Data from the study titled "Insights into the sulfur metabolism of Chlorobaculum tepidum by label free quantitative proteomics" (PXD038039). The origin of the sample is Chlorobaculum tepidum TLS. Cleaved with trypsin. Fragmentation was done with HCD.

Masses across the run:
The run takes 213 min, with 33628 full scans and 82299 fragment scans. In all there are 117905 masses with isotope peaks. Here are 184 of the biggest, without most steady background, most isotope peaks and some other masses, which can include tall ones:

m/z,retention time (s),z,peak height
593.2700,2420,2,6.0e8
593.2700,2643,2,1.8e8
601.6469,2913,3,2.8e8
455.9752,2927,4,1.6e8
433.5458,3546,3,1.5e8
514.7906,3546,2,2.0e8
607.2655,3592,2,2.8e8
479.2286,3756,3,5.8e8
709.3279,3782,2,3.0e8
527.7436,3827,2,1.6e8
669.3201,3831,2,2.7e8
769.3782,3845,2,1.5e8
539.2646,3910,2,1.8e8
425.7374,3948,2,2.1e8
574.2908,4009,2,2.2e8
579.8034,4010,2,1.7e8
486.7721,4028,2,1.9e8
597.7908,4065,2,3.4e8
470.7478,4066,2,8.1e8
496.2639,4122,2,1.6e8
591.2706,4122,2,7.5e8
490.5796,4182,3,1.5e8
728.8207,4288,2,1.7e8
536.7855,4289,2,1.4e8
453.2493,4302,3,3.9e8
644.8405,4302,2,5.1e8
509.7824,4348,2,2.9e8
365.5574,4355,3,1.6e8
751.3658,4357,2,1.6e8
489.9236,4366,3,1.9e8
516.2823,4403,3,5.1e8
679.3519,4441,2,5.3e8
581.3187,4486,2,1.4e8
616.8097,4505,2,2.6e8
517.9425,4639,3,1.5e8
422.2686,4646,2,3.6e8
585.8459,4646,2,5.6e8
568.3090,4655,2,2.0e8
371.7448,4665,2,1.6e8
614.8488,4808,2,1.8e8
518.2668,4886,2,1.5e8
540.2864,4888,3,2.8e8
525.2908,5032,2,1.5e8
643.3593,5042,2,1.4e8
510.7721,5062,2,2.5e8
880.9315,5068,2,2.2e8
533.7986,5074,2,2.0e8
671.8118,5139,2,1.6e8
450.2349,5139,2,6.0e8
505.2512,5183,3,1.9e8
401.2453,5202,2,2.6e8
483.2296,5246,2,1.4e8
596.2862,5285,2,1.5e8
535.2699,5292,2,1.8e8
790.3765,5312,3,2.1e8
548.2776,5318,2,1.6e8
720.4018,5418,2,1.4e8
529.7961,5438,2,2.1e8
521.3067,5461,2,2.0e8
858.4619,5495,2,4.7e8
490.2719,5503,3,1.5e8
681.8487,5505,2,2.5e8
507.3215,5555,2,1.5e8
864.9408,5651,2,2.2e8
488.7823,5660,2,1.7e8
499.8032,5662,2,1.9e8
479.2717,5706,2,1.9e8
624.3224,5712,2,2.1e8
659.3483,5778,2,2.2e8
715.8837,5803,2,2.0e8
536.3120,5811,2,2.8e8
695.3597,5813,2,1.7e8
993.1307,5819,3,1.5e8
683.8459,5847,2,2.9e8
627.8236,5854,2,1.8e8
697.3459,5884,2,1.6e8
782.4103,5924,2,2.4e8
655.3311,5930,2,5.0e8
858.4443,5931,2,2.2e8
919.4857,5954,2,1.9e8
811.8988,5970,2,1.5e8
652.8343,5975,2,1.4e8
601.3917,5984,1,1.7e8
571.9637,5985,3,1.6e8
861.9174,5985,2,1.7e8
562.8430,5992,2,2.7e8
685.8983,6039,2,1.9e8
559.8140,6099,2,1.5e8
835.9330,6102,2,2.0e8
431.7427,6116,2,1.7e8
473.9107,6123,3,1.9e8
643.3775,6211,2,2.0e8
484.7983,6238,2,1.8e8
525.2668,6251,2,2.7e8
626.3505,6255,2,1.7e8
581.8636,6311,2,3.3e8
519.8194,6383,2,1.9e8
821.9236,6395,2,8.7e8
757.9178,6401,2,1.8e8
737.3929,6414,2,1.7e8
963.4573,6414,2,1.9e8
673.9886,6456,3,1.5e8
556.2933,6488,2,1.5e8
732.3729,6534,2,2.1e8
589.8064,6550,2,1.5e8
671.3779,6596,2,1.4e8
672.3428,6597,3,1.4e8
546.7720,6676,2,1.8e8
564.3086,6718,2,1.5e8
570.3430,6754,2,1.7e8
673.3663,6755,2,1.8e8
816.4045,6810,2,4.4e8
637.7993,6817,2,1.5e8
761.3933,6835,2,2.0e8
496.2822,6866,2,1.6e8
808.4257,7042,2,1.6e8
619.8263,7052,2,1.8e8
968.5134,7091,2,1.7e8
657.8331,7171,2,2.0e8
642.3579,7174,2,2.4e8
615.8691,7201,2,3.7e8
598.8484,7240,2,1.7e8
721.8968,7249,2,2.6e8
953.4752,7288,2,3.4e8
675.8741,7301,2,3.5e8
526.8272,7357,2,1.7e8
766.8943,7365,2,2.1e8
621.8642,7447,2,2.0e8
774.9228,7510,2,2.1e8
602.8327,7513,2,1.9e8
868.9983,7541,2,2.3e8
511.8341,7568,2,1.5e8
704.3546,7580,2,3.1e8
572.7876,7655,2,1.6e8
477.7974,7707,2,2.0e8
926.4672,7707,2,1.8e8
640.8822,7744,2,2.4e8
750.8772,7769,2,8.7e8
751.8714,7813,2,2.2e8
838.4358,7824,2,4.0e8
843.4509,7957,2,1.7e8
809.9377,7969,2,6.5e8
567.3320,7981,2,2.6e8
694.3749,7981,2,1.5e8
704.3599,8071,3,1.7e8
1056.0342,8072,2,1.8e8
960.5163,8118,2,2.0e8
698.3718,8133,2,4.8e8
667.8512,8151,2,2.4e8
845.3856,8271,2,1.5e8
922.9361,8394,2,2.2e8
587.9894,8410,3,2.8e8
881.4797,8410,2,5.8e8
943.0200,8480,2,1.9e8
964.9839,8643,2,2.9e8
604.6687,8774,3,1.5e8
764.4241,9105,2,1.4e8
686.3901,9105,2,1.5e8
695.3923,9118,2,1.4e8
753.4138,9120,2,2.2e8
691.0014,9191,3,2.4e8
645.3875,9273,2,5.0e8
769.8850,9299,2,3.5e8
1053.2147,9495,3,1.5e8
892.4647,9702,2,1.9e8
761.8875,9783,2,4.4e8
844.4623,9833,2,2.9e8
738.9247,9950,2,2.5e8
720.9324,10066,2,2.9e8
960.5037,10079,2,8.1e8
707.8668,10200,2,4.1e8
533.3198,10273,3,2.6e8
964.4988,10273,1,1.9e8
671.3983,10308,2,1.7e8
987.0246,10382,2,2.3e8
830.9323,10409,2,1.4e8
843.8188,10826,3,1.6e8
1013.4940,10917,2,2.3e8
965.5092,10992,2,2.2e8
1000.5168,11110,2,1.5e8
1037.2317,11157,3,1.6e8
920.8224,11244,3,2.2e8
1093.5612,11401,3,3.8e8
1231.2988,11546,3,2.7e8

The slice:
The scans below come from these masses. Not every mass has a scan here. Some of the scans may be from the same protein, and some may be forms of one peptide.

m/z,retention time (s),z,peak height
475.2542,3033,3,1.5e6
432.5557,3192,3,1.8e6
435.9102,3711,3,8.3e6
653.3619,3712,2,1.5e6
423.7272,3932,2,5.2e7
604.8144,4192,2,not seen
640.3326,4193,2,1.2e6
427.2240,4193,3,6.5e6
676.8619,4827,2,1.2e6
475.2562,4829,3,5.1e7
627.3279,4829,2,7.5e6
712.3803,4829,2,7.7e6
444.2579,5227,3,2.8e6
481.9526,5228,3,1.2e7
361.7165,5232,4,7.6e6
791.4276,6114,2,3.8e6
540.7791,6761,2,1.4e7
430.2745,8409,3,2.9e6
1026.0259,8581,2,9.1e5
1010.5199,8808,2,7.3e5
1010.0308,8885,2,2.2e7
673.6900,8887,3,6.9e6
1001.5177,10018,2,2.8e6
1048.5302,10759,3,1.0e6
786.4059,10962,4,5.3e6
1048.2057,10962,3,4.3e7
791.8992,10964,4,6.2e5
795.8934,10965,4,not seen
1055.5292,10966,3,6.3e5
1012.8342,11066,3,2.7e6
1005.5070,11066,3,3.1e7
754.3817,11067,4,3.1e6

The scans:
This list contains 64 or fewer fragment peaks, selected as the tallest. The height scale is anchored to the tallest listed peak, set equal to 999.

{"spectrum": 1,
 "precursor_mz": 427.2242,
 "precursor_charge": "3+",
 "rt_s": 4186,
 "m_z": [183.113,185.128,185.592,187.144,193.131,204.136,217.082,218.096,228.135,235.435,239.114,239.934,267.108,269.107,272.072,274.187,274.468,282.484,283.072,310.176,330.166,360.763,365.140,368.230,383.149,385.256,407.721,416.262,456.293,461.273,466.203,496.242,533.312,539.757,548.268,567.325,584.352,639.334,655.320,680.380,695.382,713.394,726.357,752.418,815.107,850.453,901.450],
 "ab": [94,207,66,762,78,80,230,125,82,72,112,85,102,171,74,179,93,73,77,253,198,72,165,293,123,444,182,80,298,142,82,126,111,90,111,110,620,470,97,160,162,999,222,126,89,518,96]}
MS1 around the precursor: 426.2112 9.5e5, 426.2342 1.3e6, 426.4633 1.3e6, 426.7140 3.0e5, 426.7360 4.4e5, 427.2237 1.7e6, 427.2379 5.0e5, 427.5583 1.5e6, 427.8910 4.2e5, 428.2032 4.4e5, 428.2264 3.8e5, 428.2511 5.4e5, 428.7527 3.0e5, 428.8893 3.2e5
Explained peaks: y(6) (713.394), y(5) (584.352), y(7) (850.453), y(3) (385.256), y(4) (456.293), y(3)-NH3 (368.230), b(2) (185.128), internal MH (269.107), y(6)-H2O (695.382), internal NMH (383.149), internal HE-CO (239.114), y(9)++ (548.268), y(5)-NH3 (567.325), internal HE (267.108), y(9)-NH3++ (539.757), internal HEQA (466.203), internal LN (228.135), y(3)++ (193.131)
Top hit: ALNMHEQAPLR
ID confidence: 99%
Protein: Pyruvate flavodoxin/ferrodoxin oxidoreductase (nifJ, Q8KC02)

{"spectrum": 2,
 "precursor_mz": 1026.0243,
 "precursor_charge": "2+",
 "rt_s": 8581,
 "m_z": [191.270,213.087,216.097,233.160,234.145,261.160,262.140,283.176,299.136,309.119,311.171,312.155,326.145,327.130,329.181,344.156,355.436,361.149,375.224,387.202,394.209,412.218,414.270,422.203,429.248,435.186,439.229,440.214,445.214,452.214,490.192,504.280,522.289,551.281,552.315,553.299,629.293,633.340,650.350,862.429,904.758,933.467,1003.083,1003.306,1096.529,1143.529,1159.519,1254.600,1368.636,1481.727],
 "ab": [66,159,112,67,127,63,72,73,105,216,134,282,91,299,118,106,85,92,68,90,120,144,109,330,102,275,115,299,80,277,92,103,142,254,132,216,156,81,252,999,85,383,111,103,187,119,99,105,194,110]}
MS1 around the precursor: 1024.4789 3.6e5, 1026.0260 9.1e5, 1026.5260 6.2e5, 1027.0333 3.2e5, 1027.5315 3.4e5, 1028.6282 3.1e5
Explained peaks: y(7) (862.429), y(8) (933.467), b(4)-NH3 (327.130), b(5)-NH3 (440.214), internal PDV (312.155), y(3) (452.214), y(3)-NH3 (435.186), y(4) (551.281), y(5) (650.350), b(6)-NH3 (553.299), y(12) (1368.636), y(9) (1096.529), internal PD (213.087), internal PDVVW(diox) (629.293), b(6)-H2O (552.315), y(2) (234.145), internal GGTL (329.181), b(5)-H2O (439.229), internal GGT (216.097), y(13) (1481.727), b(4) (344.156), y(11) (1254.600), b(4)-H2O (326.145)
Top hit: QGGTLLINSAYAPDVVW(diox)SK
ID confidence: 90%
Protein: Pyruvate flavodoxin/ferrodoxin oxidoreductase (nifJ, Q8KC02)

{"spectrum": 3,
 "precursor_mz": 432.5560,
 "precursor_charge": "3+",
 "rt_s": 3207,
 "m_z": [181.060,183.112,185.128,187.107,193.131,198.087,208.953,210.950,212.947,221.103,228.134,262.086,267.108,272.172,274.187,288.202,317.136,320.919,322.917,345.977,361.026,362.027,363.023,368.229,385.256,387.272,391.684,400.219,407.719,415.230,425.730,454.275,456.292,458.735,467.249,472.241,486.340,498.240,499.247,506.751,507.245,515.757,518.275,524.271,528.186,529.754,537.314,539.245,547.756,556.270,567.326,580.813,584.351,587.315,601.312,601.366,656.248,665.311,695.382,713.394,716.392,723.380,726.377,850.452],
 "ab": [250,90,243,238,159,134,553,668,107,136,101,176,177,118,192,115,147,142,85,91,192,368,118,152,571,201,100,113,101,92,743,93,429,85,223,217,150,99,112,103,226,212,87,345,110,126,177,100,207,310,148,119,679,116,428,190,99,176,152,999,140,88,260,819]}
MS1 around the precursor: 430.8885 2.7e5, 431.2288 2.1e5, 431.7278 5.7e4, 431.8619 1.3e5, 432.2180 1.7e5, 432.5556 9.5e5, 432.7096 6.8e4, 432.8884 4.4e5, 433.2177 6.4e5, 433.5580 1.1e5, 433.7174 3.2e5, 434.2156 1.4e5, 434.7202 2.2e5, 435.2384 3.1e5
Against scan 1, the neutral mass is about 16.00 Da heavier. Recurring here: scan 1's b(2), y(3), y(3)++, y(4), y(5), y(6) and y(7). Shifted by that mass, divided by the ion's charge: that scan's y(9)++ to 556.270.
Explained peaks: y(6) (713.394), y(7) (850.452), y(7)++ (425.730), y(5) (584.351), y(3) (385.256), y(4) (456.292), y(9)-CH4SO++ (524.271), y(9)++ (556.270), b(2) (185.128), y(8)-CH4SO++ (467.249), y(9)-NH3++ (547.756), internal HE (267.108), internal NM(ox) (262.086), y(3)++ (193.131), y(6)-H2O (695.382), y(3)-NH3 (368.229), y(5)-NH3 (567.326), y(2) (288.202), y(8)++ (499.247), internal NM(ox)HE (528.186), internal LN (228.134)
Top hit: ALNM(ox)HEQAPLR
ID confidence: 99%
Protein: Pyruvate flavodoxin/ferrodoxin oxidoreductase (nifJ, Q8KC02)

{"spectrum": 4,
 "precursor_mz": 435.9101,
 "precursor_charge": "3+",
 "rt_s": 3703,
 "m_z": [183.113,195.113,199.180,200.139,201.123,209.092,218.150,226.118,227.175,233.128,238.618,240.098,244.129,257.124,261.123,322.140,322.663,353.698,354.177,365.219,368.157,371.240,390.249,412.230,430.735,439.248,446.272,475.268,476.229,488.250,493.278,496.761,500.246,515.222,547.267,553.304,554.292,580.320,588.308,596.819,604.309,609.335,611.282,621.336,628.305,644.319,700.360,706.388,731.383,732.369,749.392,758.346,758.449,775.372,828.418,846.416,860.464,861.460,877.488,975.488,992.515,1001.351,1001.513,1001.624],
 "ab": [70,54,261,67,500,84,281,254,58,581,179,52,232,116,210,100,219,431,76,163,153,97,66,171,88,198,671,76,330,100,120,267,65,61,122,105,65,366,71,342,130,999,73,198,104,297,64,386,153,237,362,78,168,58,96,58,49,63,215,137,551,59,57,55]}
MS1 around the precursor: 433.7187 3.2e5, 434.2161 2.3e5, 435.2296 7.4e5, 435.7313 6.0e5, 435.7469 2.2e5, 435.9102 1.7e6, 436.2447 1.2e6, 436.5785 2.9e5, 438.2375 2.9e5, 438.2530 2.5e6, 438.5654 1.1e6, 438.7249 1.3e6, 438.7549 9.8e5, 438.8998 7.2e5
Explained peaks: y(8) (992.515), b(2) (201.123), y(6) (749.392), y(10)++ (596.819), y(2) (218.150), y(8)++ (496.761), y(6)-NH3 (732.369), y(7) (877.488), y(5) (621.336), y(7)++ (439.248), y(3) (365.219), y(8)-NH3 (975.488), y(5)-NH3 (604.309), y(4) (493.278), y(9)++ (553.304), y(8)-NH3++ (488.250), y(7)-NH3++ (430.735), y(4)-H2O (475.268), y(10)-NH3++ (588.308), y(3)++ (183.113), y(2)-H2O (200.139), internal DKQQ (500.246), y(7)-NH3 (860.464)
Top hit: ISIDKQQQFAK
ID confidence: 99%
Protein: Pyruvate flavodoxin/ferrodoxin oxidoreductase (nifJ, Q8KC02)

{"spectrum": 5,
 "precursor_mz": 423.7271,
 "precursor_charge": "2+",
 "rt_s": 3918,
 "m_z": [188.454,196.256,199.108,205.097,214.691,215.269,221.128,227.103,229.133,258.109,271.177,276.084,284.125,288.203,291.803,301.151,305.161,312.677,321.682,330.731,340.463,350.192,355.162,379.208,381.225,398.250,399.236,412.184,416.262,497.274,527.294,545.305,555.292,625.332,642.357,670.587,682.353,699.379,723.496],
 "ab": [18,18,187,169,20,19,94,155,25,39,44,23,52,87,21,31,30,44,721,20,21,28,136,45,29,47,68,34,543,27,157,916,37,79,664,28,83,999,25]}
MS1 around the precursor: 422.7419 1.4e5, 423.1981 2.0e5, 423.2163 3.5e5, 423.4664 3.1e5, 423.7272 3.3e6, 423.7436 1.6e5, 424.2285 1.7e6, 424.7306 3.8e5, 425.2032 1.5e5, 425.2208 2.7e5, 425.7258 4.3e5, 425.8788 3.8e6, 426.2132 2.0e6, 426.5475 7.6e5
Explained peaks: y(6) (699.379), y(4) (545.305), y(5)++ (321.682), y(5) (642.357), y(3) (416.262), internal PE-CO (199.108), b(2) (205.097), y(4)-H2O (527.294), internal PE (227.103), internal PEQ (355.162), y(2) (288.203), y(6)-NH3 (682.353), y(5)-NH3 (625.332), y(3)-NH3 (399.236), internal GPE (284.125), y(3)-H2O (398.250), y(2)-NH3 (271.177), y(5)-H2O++ (312.677), internal EQ (258.109), internal GPEQ (412.184), y(6)++ (350.192)
Top hit: FGPEQIR
ID confidence: 99%
Protein: Pyruvate flavodoxin/ferrodoxin oxidoreductase (nifJ, Q8KC02)

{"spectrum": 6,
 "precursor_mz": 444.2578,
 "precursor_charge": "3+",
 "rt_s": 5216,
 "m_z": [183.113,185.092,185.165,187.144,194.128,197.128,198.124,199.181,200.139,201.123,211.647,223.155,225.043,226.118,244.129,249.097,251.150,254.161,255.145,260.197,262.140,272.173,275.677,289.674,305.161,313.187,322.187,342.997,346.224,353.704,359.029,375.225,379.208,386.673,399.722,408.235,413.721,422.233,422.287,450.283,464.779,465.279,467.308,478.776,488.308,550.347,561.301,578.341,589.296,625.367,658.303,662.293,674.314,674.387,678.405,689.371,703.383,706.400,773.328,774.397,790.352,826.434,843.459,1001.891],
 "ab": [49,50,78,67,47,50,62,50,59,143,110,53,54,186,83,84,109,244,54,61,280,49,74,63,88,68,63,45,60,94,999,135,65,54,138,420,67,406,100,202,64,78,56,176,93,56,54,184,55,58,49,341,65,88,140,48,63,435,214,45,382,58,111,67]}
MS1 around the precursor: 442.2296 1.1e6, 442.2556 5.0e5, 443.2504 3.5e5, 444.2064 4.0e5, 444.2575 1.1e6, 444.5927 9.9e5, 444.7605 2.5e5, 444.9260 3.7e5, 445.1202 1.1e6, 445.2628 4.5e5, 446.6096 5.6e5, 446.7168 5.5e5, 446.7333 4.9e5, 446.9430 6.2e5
Explained peaks: b(6) (706.400), b(7)++ (422.233), y(2) (262.140), b(2) (254.161), b(4) (450.283), b(5) (578.341), b(8)++ (478.776), a(6) (678.405), y(3) (375.225), b(7) (843.459), a(4) (422.287), b(6)++ (353.704), y(4) (488.308), y(2)-H2O (244.129), y(5)++ (313.187), b(7)-NH3++ (413.721), internal QHL (379.208), internal PVQQHL (703.383), b(5)++ (289.674), b(7)-NH3 (826.434), y(5) (625.367), a(5) (550.347), b(6)-NH3 (689.371)
Top hit: PRPVQQHLIDK
ID confidence: 99%
Protein: Pyruvate flavodoxin/ferrodoxin oxidoreductase (nifJ, Q8KC02)

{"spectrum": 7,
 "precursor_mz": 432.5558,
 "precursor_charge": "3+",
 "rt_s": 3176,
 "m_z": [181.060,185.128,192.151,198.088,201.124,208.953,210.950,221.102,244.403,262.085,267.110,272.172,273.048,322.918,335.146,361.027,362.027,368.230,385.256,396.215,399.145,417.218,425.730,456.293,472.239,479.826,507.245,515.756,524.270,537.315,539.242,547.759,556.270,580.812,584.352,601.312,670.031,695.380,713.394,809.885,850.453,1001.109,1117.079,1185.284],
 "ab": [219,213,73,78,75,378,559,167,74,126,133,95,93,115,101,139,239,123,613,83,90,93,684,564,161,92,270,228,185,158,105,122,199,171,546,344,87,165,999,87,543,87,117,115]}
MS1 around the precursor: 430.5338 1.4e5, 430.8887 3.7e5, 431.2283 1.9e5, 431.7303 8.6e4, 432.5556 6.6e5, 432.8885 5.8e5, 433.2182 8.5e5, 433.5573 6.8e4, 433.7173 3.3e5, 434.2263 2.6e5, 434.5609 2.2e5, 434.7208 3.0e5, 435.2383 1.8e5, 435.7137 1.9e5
Same precursor as scan 3. The peaks in common include scan 3's b(2), y(3), y(4), y(5), y(6), y(7), y(7)++ and y(9)++.
Explained peaks: y(6) (713.394), y(7)++ (425.730), y(3) (385.256), y(4) (456.293), y(5) (584.352), y(7) (850.453), b(2) (185.128), y(9)++ (556.270), y(9)-CH4SO++ (524.270), y(6)-H2O (695.380), internal HE (267.110), internal NM(ox) (262.085), y(3)-NH3 (368.230), y(9)-NH3++ (547.759), y(7)-NH3++ (417.218), internal NM(ox)H (399.145)
Top hit: ALNM(ox)HEQAPLR
ID confidence: 99%
Protein: Pyruvate flavodoxin/ferrodoxin oxidoreductase (nifJ, Q8KC02)

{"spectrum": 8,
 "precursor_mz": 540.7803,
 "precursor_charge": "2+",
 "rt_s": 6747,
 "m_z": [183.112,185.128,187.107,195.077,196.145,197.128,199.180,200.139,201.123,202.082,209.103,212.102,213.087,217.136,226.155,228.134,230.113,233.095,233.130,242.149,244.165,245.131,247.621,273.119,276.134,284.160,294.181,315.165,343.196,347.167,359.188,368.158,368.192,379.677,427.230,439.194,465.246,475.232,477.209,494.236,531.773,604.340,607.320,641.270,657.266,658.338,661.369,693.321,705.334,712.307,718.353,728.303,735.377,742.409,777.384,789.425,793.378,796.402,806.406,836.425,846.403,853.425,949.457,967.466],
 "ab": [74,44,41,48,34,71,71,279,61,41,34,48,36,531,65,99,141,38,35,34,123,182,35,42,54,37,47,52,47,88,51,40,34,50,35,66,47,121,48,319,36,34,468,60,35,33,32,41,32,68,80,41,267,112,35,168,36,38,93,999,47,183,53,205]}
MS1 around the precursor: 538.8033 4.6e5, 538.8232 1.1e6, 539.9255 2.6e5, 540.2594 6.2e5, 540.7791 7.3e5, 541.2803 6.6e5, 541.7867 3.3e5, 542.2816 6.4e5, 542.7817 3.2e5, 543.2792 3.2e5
Explained peaks: y(7) (836.425), a(2) (217.136), y(5) (607.320), y(4) (494.236), y(6) (735.377), y(8) (967.466), b(2) (245.131), internal TQ (230.113), y(8)-H2O++ (475.232), y(3) (347.167), y(6)-NH3 (718.353), y(8)-H2O (949.457), y(6)-H2O++ (359.188), internal TQ-H2O (212.102), y(4)-NH3 (477.209), internal TQL (343.196), y(2)-NH3 (273.119), internal MT (233.095), precursor-H2O++ (531.773), y(4)++ (247.621), y(6)++ (368.192), internal QL (242.149)
Top hit: LMTQLFGDR
ID confidence: 99%
Protein: Pyruvate flavodoxin/ferrodoxin oxidoreductase (nifJ, Q8KC02)

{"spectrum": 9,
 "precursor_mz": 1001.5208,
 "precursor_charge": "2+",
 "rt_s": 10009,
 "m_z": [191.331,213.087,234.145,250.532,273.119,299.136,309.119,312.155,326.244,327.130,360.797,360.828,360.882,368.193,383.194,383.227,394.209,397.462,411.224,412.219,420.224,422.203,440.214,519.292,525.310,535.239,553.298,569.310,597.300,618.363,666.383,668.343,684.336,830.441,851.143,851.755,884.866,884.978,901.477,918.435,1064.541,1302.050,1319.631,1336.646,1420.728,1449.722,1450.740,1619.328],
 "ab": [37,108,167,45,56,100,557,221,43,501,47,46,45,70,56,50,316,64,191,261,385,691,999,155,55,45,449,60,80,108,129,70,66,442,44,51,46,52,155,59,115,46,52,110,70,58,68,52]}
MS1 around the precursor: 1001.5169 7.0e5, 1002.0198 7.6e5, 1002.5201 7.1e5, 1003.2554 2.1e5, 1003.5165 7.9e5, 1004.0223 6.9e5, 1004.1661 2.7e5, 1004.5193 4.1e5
Explained peaks: b(5) (440.214), b(5)-H2O (422.203), b(4)-H2O (309.119), b(4) (327.130), b(6) (553.298), y(7) (830.441), y(3) (420.224), a(5) (412.219), internal PDV (312.155), internal PDVV (411.224), y(2) (234.145), y(8) (901.477), y(4) (519.292), b(7) (666.383), y(9) (1064.541), y(12) (1336.646), y(5) (618.363), internal PD (213.087), a(4) (299.136), internal PDVVW (597.300), internal PDVVWS (684.336), internal NSA (273.119), internal APDV (383.194), y(12)-NH3 (1319.631)
Top hit: (pyro)-QGGTLLINSAYAPDVVWSK
ID confidence: 99%
Protein: Pyruvate flavodoxin/ferrodoxin oxidoreductase (nifJ, Q8KC02)

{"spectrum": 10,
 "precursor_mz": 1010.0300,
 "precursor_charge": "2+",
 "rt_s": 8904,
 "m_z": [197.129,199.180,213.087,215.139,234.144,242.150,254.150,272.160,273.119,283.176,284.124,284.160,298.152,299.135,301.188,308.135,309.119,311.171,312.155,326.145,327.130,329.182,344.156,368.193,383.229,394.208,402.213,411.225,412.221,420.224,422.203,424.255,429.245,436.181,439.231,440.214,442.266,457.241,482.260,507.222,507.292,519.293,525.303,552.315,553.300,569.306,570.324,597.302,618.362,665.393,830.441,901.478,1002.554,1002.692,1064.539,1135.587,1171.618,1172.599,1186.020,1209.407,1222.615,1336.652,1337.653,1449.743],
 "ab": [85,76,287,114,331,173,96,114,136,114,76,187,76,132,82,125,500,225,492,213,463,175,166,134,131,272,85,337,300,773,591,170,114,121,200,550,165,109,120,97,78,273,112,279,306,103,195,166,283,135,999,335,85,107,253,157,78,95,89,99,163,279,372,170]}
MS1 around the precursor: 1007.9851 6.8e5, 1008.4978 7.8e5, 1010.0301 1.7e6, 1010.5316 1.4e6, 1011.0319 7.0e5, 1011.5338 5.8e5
Compared with scan 9, the neutral mass is about 17.02 Da heavier. Shared peaks include that scan's y(2), y(3), y(4), y(5), y(7), y(8), y(9) and y(12). Shifted by that mass: scan 9's b(4) to 344.156, b(5) to 457.241, b(6) to 570.324.
Explained peaks: y(7) (830.441), y(3) (420.224), b(5)-NH3 (440.214), internal PDV (312.155), b(4)-NH3 (327.130), y(12) M+1 (1337.653), internal PDVV (411.225), y(8) (901.478), y(2) (234.144), b(6)-NH3 (553.300), internal PD (213.087), y(5) (618.362), y(12) (1336.652), b(6)-H2O (552.315), y(4) (519.293), y(9) (1064.539), b(4)-H2O (326.145), b(5)-H2O (439.231), b(6) (570.324), internal GGTL (329.182), y(13) (1449.743), internal PDVVW (597.302), b(4) (344.156), y(11) (1222.615), y(10) (1135.587), internal NSA (273.119), b(7)-H2O (665.393), internal NSAY (436.181), internal GTL (272.160), internal TL (215.139), a(5) (429.245), b(5) (457.241), internal GTL-H2O (254.150), b(12)-NH3 (1172.599), internal TL-H2O (197.129), y(3)-H2O (402.213), b(12)-H2O (1171.618), internal APD (284.124)
Top hit: QGGTLLINSAYAPDVVWSK
ID confidence: 99%
Protein: Pyruvate flavodoxin/ferrodoxin oxidoreductase (nifJ, Q8KC02)

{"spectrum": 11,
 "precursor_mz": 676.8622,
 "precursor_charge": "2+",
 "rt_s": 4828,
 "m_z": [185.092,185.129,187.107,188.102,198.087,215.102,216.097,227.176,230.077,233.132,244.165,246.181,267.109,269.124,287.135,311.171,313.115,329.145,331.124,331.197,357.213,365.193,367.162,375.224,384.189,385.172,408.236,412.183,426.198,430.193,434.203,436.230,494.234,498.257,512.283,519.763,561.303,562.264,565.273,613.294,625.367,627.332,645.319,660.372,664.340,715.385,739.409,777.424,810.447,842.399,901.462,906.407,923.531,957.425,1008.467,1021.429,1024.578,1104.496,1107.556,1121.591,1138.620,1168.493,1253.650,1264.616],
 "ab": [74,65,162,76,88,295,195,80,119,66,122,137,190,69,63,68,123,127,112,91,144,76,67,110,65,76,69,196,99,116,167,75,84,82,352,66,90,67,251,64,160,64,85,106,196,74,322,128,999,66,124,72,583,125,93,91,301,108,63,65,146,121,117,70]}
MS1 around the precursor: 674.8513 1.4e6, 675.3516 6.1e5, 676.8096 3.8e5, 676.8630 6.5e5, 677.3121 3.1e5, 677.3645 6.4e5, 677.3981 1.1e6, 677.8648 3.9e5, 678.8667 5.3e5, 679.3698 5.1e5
Explained peaks: y(7) (810.447), y(8) (923.531), y(4) (512.283), y(6) (739.409), y(9) (1024.578), b(2) (215.102), b(4)-H2O (412.183), internal NT (216.097), internal HE (267.109), a(2) (187.107), y(5) (625.367), y(10) (1138.620), y(3)-H2O (357.213), y(2) (246.181), b(3) (329.145), internal DNT-H2O (313.115), internal DN (230.077), y(11) (1253.650), b(4) (430.193), internal DNT (331.124), y(3) (375.224), y(10)-NH3++ (561.303), internal NT-H2O (198.087), internal NLHE (494.234), internal NT-CO (188.102), internal NLH (365.193), internal ANLH (436.230), internal LA (185.129), y(10)-NH3 (1121.591), y(11)++ (627.332)
Top hit: VDNTLANLHEVK
ID confidence: 99%
Protein: Pyruvate flavodoxin/ferrodoxin oxidoreductase (nifJ, Q8KC02)

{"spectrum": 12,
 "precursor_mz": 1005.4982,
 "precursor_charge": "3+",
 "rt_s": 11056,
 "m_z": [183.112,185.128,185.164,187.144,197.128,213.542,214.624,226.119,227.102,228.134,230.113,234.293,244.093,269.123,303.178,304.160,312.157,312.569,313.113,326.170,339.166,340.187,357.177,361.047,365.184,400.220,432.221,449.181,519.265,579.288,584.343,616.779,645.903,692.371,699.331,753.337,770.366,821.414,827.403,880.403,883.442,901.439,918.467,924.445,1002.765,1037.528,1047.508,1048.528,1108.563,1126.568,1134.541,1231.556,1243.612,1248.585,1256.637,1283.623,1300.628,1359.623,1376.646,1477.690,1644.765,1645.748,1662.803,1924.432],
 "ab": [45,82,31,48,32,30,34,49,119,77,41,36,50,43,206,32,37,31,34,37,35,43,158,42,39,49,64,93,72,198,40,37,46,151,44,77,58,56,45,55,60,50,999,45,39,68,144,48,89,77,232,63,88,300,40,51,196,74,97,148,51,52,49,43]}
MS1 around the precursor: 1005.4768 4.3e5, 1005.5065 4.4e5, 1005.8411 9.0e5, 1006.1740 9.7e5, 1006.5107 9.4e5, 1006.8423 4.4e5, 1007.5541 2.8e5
Explained peaks: y(7) (918.467), y(10) (1248.585), y(9) (1134.541), y(2) (303.178), y(4) (579.288), b(4) (357.177), y(5) (692.371), y(12) (1477.690), y(8) (1047.508), internal EP (227.102), y(11) (1376.646), b(12)-H2O (1108.563), b(2) (185.128), internal NL (228.134), b(8)-NH3 (753.337), b(12) (1126.568), y(11)-NH3 (1359.623), b(11)-H2O (1037.528), y(3) (432.221), y(10)-NH3 (1231.556), b(8) (770.366), y(6) (821.414), y(14)-NH3 (1645.748), y(14)-H2O (1644.765), y(7)-NH3 (901.439), internal EN (244.093), internal NLAT (400.220), internal PEI (340.187), internal TQ (230.113), b(4)-H2O (339.166)
Top hit: LAGDIGENLATAILNATQNSEPEIFEQR
ID confidence: 90%
Protein: Pyruvate flavodoxin/ferrodoxin oxidoreductase (nifJ, Q8KC02)

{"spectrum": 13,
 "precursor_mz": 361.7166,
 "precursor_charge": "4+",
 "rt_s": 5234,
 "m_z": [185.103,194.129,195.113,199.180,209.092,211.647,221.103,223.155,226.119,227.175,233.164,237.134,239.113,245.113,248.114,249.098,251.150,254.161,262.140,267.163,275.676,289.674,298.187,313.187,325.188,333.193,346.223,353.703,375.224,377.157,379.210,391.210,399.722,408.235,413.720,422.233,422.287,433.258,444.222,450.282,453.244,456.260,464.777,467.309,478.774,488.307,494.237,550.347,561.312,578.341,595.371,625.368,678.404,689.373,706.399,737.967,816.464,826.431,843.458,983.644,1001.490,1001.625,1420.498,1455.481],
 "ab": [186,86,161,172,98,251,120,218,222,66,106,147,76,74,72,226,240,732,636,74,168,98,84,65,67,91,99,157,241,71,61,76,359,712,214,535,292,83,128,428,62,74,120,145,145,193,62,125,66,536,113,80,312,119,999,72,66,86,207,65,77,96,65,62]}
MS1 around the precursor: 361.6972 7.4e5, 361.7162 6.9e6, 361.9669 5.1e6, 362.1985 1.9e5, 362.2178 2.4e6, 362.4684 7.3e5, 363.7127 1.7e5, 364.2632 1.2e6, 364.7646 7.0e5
Against scan 6, the neutral mass is about 113.09 Da heavier. Shared peaks include that scan's y(2), y(3), y(4), y(5) and y(5)++. Moved by the same mass, divided by the ion's charge: that scan's b(7)++ to 478.774 (b(8)++ here).
Explained peaks: y(2) (262.140), y(3) (375.224), y(4) (488.307), b(8)++ (478.774), y(5) (625.368), y(2)-NH3 (245.113), y(5)++ (313.187)
Top hit: LPRPVQQHLIDK
ID confidence: 90%
Protein: Pyruvate flavodoxin/ferrodoxin oxidoreductase (nifJ, Q8KC02)

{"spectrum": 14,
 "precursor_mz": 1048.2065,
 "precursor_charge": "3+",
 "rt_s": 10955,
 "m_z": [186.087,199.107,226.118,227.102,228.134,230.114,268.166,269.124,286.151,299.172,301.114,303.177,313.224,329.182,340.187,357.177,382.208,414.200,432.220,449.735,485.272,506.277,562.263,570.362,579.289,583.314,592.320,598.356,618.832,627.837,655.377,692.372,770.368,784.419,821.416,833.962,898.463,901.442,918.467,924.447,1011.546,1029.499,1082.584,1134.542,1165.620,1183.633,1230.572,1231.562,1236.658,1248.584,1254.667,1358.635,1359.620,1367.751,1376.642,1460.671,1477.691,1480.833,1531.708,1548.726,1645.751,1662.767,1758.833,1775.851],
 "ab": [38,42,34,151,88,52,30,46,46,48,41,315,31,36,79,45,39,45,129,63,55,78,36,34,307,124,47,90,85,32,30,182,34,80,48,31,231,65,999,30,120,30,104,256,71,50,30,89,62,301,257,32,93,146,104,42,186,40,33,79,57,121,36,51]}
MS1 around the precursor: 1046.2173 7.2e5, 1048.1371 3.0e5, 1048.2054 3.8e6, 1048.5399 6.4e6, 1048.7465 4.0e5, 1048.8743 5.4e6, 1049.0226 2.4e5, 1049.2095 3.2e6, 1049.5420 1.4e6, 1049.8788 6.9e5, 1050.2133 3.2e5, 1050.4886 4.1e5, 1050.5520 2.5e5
Compared with scan 12, this peptide measures about 128.12 Da heavier. Recurring here: scan 12's y(4), y(5), y(6), y(7), y(9), y(10), y(11) and y(12). Moved by the same mass: scan 12's b(12) to 1254.667 (b(13) here).
Explained peaks: y(7) (918.467), y(2) (303.177), y(4) (579.289), y(10) (1248.584), b(13) (1254.667), y(9) (1134.542), b(9) (898.463), y(12) (1477.691), y(5) (692.372), internal EP (227.102), b(14) (1367.751), y(3) (432.220), b(12)-H2O++ (583.314), y(14) (1662.767), b(10) (1011.546), y(11) (1376.642), b(11) (1082.584), y(11)-NH3 (1359.620), b(6) (598.356), y(10)-NH3 (1231.562), internal NL (228.134), b(13)-H2O++ (618.832), b(8) (784.419), internal PEI (340.187), y(13) (1548.726), b(10)++ (506.277), b(12)-H2O (1165.620), y(7)-NH3 (901.442), b(9)++ (449.735), b(13)-H2O (1236.658), y(14)-NH3 (1645.751), b(5) (485.272), internal TQ (230.114), y(15) (1775.851), b(12) (1183.633), y(6) (821.416), internal NLA (299.172), b(12)++ (592.320), y(2)-NH3 (286.151), internal IGEN (414.200), internal ENL (357.177), y(12)-NH3 (1460.671), internal EP-CO (199.107), internal GEN (301.114), b(15) (1480.833), internal NA (186.087), y(15)-NH3 (1758.833), y(4)-NH3 (562.263), a(6) (570.362), y(13)-NH3 (1531.708), y(11)-H2O (1358.635), b(13)++ (627.837), b(3) (313.224), y(10)-H2O (1230.572), y(8)-H2O (1029.499), b(7) (655.377)
Top hit: KLAGDIGENLATAILNATQNSEPEIFEQR
ID confidence: 99%
Protein: Pyruvate flavodoxin/ferrodoxin oxidoreductase (nifJ, Q8KC02)

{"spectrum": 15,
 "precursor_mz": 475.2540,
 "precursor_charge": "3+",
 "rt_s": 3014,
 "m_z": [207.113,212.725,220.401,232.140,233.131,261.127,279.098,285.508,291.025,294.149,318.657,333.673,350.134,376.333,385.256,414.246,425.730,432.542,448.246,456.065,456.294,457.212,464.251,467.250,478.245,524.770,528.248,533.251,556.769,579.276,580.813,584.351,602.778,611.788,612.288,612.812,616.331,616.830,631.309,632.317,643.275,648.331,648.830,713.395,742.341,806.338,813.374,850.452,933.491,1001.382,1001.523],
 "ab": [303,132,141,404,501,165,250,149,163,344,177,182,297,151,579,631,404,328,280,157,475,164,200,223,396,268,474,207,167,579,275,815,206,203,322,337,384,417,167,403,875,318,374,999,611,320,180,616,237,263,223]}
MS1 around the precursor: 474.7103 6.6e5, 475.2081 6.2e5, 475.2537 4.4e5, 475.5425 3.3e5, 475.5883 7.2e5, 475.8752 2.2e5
Compared with scan 3, this peptide measures about 128.09 Da heavier. The peaks in common include scan 3's y(3), y(4), y(5), y(6), y(7) and y(7)++.
Explained peaks: y(6) (713.395), y(5) (584.351), y(7) (850.452), y(3) (385.256), y(4) (456.294), y(11)-CH4SO++ M+1 (616.830), y(7)++ (425.730), y(11)-CH4SO++ (616.331), y(11)++ M+1 (648.830), y(10)++ (612.812), y(11)++ (648.331), y(10)-CH4SO++ (580.813), y(8)-CH4SO (933.491)
Top hit: KALNM(ox)HEQAPLR
ID confidence: 99%
Protein: Pyruvate flavodoxin/ferrodoxin oxidoreductase (nifJ, Q8KC02)
Likely also present: AAYDAYM(ox)K, 2+, precursor 474.71. Ions: y(2) (294.149), y(3) (457.212), y(4) (528.248), y(5) (643.275), y(6) (806.338)

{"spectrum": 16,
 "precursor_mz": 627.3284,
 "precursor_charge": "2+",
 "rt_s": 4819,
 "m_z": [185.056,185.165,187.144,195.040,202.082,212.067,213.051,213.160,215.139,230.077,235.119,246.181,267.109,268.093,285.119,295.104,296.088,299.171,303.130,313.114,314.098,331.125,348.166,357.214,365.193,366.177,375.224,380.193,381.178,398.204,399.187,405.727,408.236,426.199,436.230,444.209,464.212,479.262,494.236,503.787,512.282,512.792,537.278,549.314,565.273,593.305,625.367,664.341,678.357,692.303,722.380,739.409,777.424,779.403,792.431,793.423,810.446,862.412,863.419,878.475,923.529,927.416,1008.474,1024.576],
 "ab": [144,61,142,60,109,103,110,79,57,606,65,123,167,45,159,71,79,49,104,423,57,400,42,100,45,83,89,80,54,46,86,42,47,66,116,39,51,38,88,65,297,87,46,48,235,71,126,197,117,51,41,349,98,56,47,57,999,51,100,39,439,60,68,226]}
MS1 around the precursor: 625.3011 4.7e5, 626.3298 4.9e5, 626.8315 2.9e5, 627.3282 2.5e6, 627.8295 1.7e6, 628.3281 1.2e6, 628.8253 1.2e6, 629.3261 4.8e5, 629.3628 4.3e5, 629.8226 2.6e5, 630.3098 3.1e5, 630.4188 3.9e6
Against scan 11, this peptide measures about 99.07 Da lighter. Recurring here: that scan's y(2), y(3), y(4), y(5), y(6), y(7), y(8) and y(9). Moved by the same mass: scan 11's b(3) to 230.077 (b(2) here), b(4) to 331.125 (b(3) here).
Explained peaks: y(7) (810.446), b(2) (230.077), y(8) (923.529), b(3)-H2O (313.114), b(3) (331.125), y(6) (739.409), y(4) (512.282), y(9) (1024.576), internal HE (267.109), internal TL-CO (187.144), y(5) (625.367), y(2) (246.181), internal ANLH (436.230), b(2)-NH3 (213.051), a(2) (202.082), a(3) (303.130), b(2)-H2O (212.067), y(3)-H2O (357.214), y(3) (375.224), internal NLHE (494.236), y(9)++ (512.792), internal HEV (366.177), internal LHE (380.193), b(9) (1008.474), b(4)-H2O (426.199), y(9)-H2O++ (503.787), y(7)-NH3 (793.423), b(3)-NH3 (314.098), internal TL (215.139), b(8)-NH3 (862.412), internal LAN (299.171), y(7)-H2O (792.431), internal NLH (365.193), internal HEV-H2O (348.166), y(7)++ (405.727), y(6)-NH3 (722.380), b(4) (444.209), internal LHEV (479.262)
Top hit: DNTLANLHEVK
ID confidence: 99%
Protein: Pyruvate flavodoxin/ferrodoxin oxidoreductase (nifJ, Q8KC02)

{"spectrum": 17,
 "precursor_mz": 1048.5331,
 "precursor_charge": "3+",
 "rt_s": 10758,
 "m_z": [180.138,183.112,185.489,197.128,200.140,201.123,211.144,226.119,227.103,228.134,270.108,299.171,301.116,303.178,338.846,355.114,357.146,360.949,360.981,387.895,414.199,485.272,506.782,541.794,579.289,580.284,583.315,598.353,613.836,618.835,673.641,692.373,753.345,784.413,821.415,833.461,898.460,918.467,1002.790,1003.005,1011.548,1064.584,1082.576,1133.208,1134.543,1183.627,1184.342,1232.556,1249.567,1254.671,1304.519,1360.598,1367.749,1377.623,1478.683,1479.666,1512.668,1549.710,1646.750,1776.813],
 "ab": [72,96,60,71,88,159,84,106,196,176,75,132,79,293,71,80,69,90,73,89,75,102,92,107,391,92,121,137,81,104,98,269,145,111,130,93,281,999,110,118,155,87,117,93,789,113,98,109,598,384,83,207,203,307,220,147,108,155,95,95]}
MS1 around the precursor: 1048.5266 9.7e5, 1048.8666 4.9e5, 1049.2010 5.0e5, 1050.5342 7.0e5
Relative to scan 14, the neutral mass is about 0.98 Da heavier. Shared peaks include scan 14's b(13), b(14), y(2), y(4), y(5), y(6), y(7) and y(9). Shifted by that mass: that scan's y(10) to 1249.567, y(11) to 1377.623, y(12) to 1478.683, y(13) to 1549.710.
Explained peaks: y(7) (918.467), y(9) (1134.543), y(10) (1249.567), y(4) (579.289), b(13) (1254.671), y(11) (1377.623), y(2) (303.178), b(9) (898.460), y(5) (692.373), y(12) (1478.683), y(11)-NH3 (1360.598), b(14) (1367.749), internal EP (227.103), internal NL (228.134), b(10) (1011.548), y(13) (1549.710), b(6) (598.353), internal NLA (299.171), y(6) (821.415), b(12)-H2O++ (583.315), b(11) (1082.576), b(12) (1183.627), b(8) (784.413), y(10)-NH3 (1232.556), b(11)++ (541.794), b(13)-H2O++ (618.835), b(5) (485.272), b(17)++ (833.461), internal NL-CO (200.140), b(11)-H2O (1064.584), internal GEN (301.116), internal IGEN (414.199)
Top hit: KLAGDIGENLATAILNATQN(deam)SEPEIFEQR
ID confidence: 99%
Protein: Pyruvate flavodoxin/ferrodoxin oxidoreductase (nifJ, Q8KC02)

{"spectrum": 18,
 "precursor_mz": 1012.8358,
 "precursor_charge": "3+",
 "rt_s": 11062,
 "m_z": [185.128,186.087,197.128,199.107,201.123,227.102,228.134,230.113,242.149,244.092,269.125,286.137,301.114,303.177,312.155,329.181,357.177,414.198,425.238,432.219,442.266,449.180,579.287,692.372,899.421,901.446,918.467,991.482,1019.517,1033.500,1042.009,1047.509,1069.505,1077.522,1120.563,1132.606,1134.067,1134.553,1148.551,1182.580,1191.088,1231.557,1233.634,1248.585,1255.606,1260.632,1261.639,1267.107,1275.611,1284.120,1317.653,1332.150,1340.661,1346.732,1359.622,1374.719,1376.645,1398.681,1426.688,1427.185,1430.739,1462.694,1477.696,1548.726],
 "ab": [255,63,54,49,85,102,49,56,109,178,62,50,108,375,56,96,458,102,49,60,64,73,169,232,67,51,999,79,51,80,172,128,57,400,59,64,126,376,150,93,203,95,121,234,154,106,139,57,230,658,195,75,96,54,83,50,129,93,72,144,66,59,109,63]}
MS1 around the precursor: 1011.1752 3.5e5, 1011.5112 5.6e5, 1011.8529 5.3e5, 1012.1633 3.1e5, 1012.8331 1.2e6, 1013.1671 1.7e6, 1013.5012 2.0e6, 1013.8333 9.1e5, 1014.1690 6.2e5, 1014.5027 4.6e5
Explained peaks: no assignments
Top hit: no peptide assigned

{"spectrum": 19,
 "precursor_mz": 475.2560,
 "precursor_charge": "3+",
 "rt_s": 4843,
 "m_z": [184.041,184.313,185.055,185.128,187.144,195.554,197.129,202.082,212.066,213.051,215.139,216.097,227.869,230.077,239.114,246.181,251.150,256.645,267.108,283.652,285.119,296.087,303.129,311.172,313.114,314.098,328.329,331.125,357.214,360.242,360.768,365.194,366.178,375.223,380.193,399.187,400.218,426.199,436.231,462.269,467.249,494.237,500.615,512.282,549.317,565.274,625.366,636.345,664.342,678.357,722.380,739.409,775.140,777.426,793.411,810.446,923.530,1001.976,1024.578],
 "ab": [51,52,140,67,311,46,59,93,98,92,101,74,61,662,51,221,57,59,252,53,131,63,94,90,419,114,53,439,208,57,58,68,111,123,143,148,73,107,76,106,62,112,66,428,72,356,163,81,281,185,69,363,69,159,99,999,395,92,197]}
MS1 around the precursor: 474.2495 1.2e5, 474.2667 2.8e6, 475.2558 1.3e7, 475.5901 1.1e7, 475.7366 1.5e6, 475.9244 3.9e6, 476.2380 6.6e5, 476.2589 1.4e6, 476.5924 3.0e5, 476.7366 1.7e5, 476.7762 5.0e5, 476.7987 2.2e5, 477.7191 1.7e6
Relative to scan 11, this peptide measures about 71.04 Da heavier. The two peak together, so the shorter may have broken off the longer in the ion source. Recurring here: that scan's y(2), y(3), y(4), y(5), y(6), y(7), y(8) and y(9).
Explained peaks: y(7) (810.446), internal DNT (331.125), y(4) (512.282), internal DNT-H2O (313.114), y(8) (923.530), y(6) (739.409), y(2) (246.181), y(3)-H2O (357.214), y(9) (1024.578), y(5) (625.366), internal LHE (380.193), y(3) (375.223), internal NLHE (494.237), internal HEV (366.178), y(8)++ (462.269), internal ANLH (436.231), internal NTLA (400.218), y(6)-NH3 (722.380), internal NLH (365.194), y(4)++ (256.645)
Top hit: AVDNTLANLHEVK
ID confidence: 99%
Protein: Pyruvate flavodoxin/ferrodoxin oxidoreductase (nifJ, Q8KC02)

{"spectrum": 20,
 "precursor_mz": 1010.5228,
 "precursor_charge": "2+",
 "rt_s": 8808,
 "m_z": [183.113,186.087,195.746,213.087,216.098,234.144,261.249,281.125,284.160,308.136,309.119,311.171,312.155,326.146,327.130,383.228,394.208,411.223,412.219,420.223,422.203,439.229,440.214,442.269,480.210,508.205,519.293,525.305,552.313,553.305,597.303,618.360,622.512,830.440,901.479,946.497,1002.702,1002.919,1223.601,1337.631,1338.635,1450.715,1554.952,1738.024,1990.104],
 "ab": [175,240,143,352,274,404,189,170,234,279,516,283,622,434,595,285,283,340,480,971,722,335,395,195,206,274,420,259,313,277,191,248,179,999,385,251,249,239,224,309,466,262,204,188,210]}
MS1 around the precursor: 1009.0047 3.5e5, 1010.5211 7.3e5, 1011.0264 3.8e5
Relative to scan 10, this peptide measures about 0.99 Da heavier. Shared peaks include that scan's y(2), y(3), y(4), y(5), y(7) and y(8). Moved by the same mass: scan 10's y(12) to 1337.631, y(13) to 1450.715.
Explained peaks: y(7) (830.440), y(3) (420.223), internal PDV (312.155), b(4)-NH3 (327.130), y(12) M+1 (1338.635), b(4)-H2O (326.146), y(4) (519.293), y(2) (234.144), b(5)-NH3 (440.214), y(8) (901.479), internal PD (213.087), internal PDVV (411.223), b(5)-H2O (439.229), b(6)-H2O (552.313), y(12) (1337.631), internal GGT (216.098), y(13) (1450.715), y(18)++ (946.497), y(5) (618.360), b(2) (186.087), internal PDVVW (597.303)
Top hit: QGGTLLIN(deam)SAYAPDVVWSK
ID confidence: 55%
Protein: Pyruvate flavodoxin/ferrodoxin oxidoreductase (nifJ, Q8KC02), if the peptide is right

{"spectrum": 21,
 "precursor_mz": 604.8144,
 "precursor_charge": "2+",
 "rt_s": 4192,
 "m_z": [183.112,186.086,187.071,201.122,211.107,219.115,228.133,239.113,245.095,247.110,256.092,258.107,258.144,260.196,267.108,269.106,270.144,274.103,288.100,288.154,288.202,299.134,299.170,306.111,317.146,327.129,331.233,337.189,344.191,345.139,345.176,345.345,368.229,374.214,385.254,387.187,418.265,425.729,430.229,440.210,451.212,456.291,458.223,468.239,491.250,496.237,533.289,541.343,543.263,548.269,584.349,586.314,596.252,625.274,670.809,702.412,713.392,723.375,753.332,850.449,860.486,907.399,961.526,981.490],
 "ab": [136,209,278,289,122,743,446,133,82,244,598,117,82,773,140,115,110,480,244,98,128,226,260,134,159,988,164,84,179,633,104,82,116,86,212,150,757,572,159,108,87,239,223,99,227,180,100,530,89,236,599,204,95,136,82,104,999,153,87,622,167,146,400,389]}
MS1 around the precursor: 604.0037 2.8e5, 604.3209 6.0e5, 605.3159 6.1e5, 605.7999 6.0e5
Against scan 1, this peptide measures about 71.04 Da lighter. The peaks in common include scan 1's y(3), y(4), y(5), y(6), y(7) and y(9)++.
Explained peaks: y(6) (713.392), y(7) (850.449), y(5) (584.349), y(7)++ (425.729), b(2) (228.133), y(8) (981.490), y(4) (456.291), y(9)++ (548.269), y(8)++ (491.250), y(3) (385.254), b(4) (496.237), b(5) (625.274), y(2) (288.202), b(2)-NH3 (211.107), y(3)-NH3 (368.229), a(4) (468.239), b(6) (753.332)
Top hit: LNMHEQAPLR
ID confidence: 99%
Protein: Pyruvate flavodoxin/ferrodoxin oxidoreductase (nifJ, Q8KC02)

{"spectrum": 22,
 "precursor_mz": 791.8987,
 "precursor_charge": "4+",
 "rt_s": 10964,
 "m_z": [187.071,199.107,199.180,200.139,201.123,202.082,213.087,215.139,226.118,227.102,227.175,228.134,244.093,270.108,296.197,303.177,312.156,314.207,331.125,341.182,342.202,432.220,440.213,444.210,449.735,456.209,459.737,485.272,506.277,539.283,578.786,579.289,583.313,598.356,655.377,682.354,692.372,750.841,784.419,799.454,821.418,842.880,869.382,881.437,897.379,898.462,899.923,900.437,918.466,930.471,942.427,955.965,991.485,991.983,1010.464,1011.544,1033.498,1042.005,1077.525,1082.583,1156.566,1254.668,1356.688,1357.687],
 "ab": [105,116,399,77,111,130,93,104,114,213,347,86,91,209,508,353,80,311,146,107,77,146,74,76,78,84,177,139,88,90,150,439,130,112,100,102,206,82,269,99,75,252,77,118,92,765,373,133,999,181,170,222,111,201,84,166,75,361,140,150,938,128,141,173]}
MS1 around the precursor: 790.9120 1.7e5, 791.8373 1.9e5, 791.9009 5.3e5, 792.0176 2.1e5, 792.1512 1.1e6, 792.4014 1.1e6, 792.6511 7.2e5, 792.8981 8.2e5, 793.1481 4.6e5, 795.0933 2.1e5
Compared with scan 14, the neutral mass is about 21.97 Da heavier. Recurring here: scan 14's b(11), b(13), y(2), y(3), y(4), y(5), y(6) and y(7).
Explained peaks: y(7) (918.466), b(9) (898.462), b(3)-NH3 (296.197), y(4) (579.289), internal IL-CO (199.180), y(18)++ (1042.005), y(2) (303.177), internal IL (227.175), b(8) (784.419), y(14)++ (842.880), y(16)++ (955.965), internal PE (227.102), y(5) (692.372), y(17)++ M+1 (991.983), y(7)++ (459.737), b(10) (1011.544), b(11) (1082.583), y(3) (432.220), y(19)++ (1077.525), b(5) (485.272), b(12)-H2O++ (583.313), internal NS (202.082), b(13) (1254.668), b(9)-NH3 (881.437), internal PE-CO (199.107), b(6) (598.356), y(17)++ (991.485), internal GE (187.071), b(7) (655.377), internal EN (244.093), b(10)++ (506.277), internal NL (228.134), b(9)++ (449.735), internal NL-CO (200.139), y(18)-NH3++ (1033.498), y(6) (821.418)
Top hit: KLAGDIGENLATAILNATQNSEPEIFEQR, carrying a sodium ion in place of a proton (+21.982 Da) at an undetermined site
ID confidence: 90%
Protein: Pyruvate flavodoxin/ferrodoxin oxidoreductase (nifJ, Q8KC02)

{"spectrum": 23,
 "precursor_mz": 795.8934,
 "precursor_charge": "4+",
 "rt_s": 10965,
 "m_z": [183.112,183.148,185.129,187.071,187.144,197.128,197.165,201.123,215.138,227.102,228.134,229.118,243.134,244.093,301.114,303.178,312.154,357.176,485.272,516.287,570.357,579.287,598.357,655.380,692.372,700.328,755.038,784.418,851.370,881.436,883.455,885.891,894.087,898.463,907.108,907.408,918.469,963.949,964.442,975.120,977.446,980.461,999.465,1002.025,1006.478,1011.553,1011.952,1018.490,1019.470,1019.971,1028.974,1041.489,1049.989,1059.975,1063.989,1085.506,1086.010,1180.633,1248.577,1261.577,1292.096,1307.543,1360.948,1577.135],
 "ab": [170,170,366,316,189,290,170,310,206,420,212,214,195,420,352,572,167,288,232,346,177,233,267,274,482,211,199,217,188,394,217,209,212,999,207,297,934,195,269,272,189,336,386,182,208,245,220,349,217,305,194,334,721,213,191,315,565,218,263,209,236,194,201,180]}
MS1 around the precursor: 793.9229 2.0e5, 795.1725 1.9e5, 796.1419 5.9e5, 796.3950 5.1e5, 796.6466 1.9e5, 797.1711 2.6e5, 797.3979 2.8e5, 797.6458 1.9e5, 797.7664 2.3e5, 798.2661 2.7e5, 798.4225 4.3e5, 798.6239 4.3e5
Compared with scan 14, the neutral mass is about 37.95 Da heavier. The peaks in common include scan 14's b(7), b(8), b(9), b(10), y(2), y(4), y(5) and y(7).
Explained peaks: b(9) (898.463), y(7) (918.469), y(18)++ (1049.989), y(2) (303.178), y(19)++ M+1 (1086.010), y(5) (692.372), internal AGD (244.093), b(9)-NH3 (881.436), y(17)++ (999.465), internal GEN (301.114), y(19)++ (1085.506), y(15)++ (907.408), internal ENL (357.176), b(7) (655.380), b(6) (598.357), b(10) (1011.553), y(23)++ (1292.096), y(4) (579.287), b(5) (485.272), b(8) (784.418), y(16)++ (963.949), a(6) (570.357)
Top hit: KLAGDIGENLATAILNATQNSEPEIFEQR, carrying a calcium ion in place of two protons (+37.947 Da) at an undetermined site
ID confidence: 90%
Protein: Pyruvate flavodoxin/ferrodoxin oxidoreductase (nifJ, Q8KC02)

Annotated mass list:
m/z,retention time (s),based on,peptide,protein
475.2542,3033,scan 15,KALNM(ox)HEQAPLR,nifJ
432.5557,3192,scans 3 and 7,ALNM(ox)HEQAPLR,nifJ
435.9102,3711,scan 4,ISIDKQQQFAK,nifJ
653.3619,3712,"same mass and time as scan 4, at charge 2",ISIDKQQQFAK,nifJ
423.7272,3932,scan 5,FGPEQIR,nifJ
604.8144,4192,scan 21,LNMHEQAPLR,nifJ
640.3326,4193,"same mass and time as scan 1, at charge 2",ALNMHEQAPLR,nifJ
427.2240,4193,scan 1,ALNMHEQAPLR,nifJ
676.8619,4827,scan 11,VDNTLANLHEVK,nifJ
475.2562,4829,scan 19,AVDNTLANLHEVK,nifJ
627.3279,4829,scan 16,DNTLANLHEVK,nifJ
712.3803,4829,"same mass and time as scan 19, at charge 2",AVDNTLANLHEVK,nifJ
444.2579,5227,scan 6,PRPVQQHLIDK,nifJ
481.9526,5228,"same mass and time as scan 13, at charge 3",LPRPVQQHLIDK,nifJ
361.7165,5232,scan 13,LPRPVQQHLIDK,nifJ
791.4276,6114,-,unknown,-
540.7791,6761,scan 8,LMTQLFGDR,nifJ
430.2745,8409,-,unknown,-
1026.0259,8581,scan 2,QGGTLLINSAYAPDVVW(diox)SK,nifJ
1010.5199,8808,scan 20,QGGTLLIN(deam)SAYAPDVVWSK (uncertain),"nifJ, if the peptide is right"
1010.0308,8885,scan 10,QGGTLLINSAYAPDVVWSK,nifJ
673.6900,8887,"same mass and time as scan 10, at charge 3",QGGTLLINSAYAPDVVWSK,nifJ
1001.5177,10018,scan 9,(pyro)-QGGTLLINSAYAPDVVWSK,nifJ
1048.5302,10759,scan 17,KLAGDIGENLATAILNATQN(deam)SEPEIFEQR,nifJ
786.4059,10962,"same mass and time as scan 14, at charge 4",KLAGDIGENLATAILNATQNSEPEIFEQR,nifJ
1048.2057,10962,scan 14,KLAGDIGENLATAILNATQNSEPEIFEQR,nifJ
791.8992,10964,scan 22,"KLAGDIGENLATAILNATQNSEPEIFEQR plus a sodium ion in place of a proton (+21.982 Da), site not determined",nifJ
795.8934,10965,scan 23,KLAGDIGENLATAILNATQNSEPEIFEQR with a calcium ion in place of two protons (+37.947 Da) (unlocalised),nifJ
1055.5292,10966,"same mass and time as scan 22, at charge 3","KLAGDIGENLATAILNATQNSEPEIFEQR plus a sodium ion in place of a proton (+21.982 Da), site not determined",nifJ
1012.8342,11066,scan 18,unknown,-
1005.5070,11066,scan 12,LAGDIGENLATAILNATQNSEPEIFEQR,nifJ
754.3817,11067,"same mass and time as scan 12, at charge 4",LAGDIGENLATAILNATQNSEPEIFEQR,nifJ

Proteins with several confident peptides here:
- Scans 1, 2, 3, 4, 5, 6, 7, 8, 9, 10, 11, 12, 13, 14, 15, 16, 17, 19, 21, 22 and 23: 14 peptides of Pyruvate flavodoxin/ferrodoxin oxidoreductase (nifJ, Q8KC02). These scans cover residues 475-481, 511-541, 609-621, 771-782, 835-843, 893-903 and 908-936 of its 1185 residues. Scan 20 may belong here too.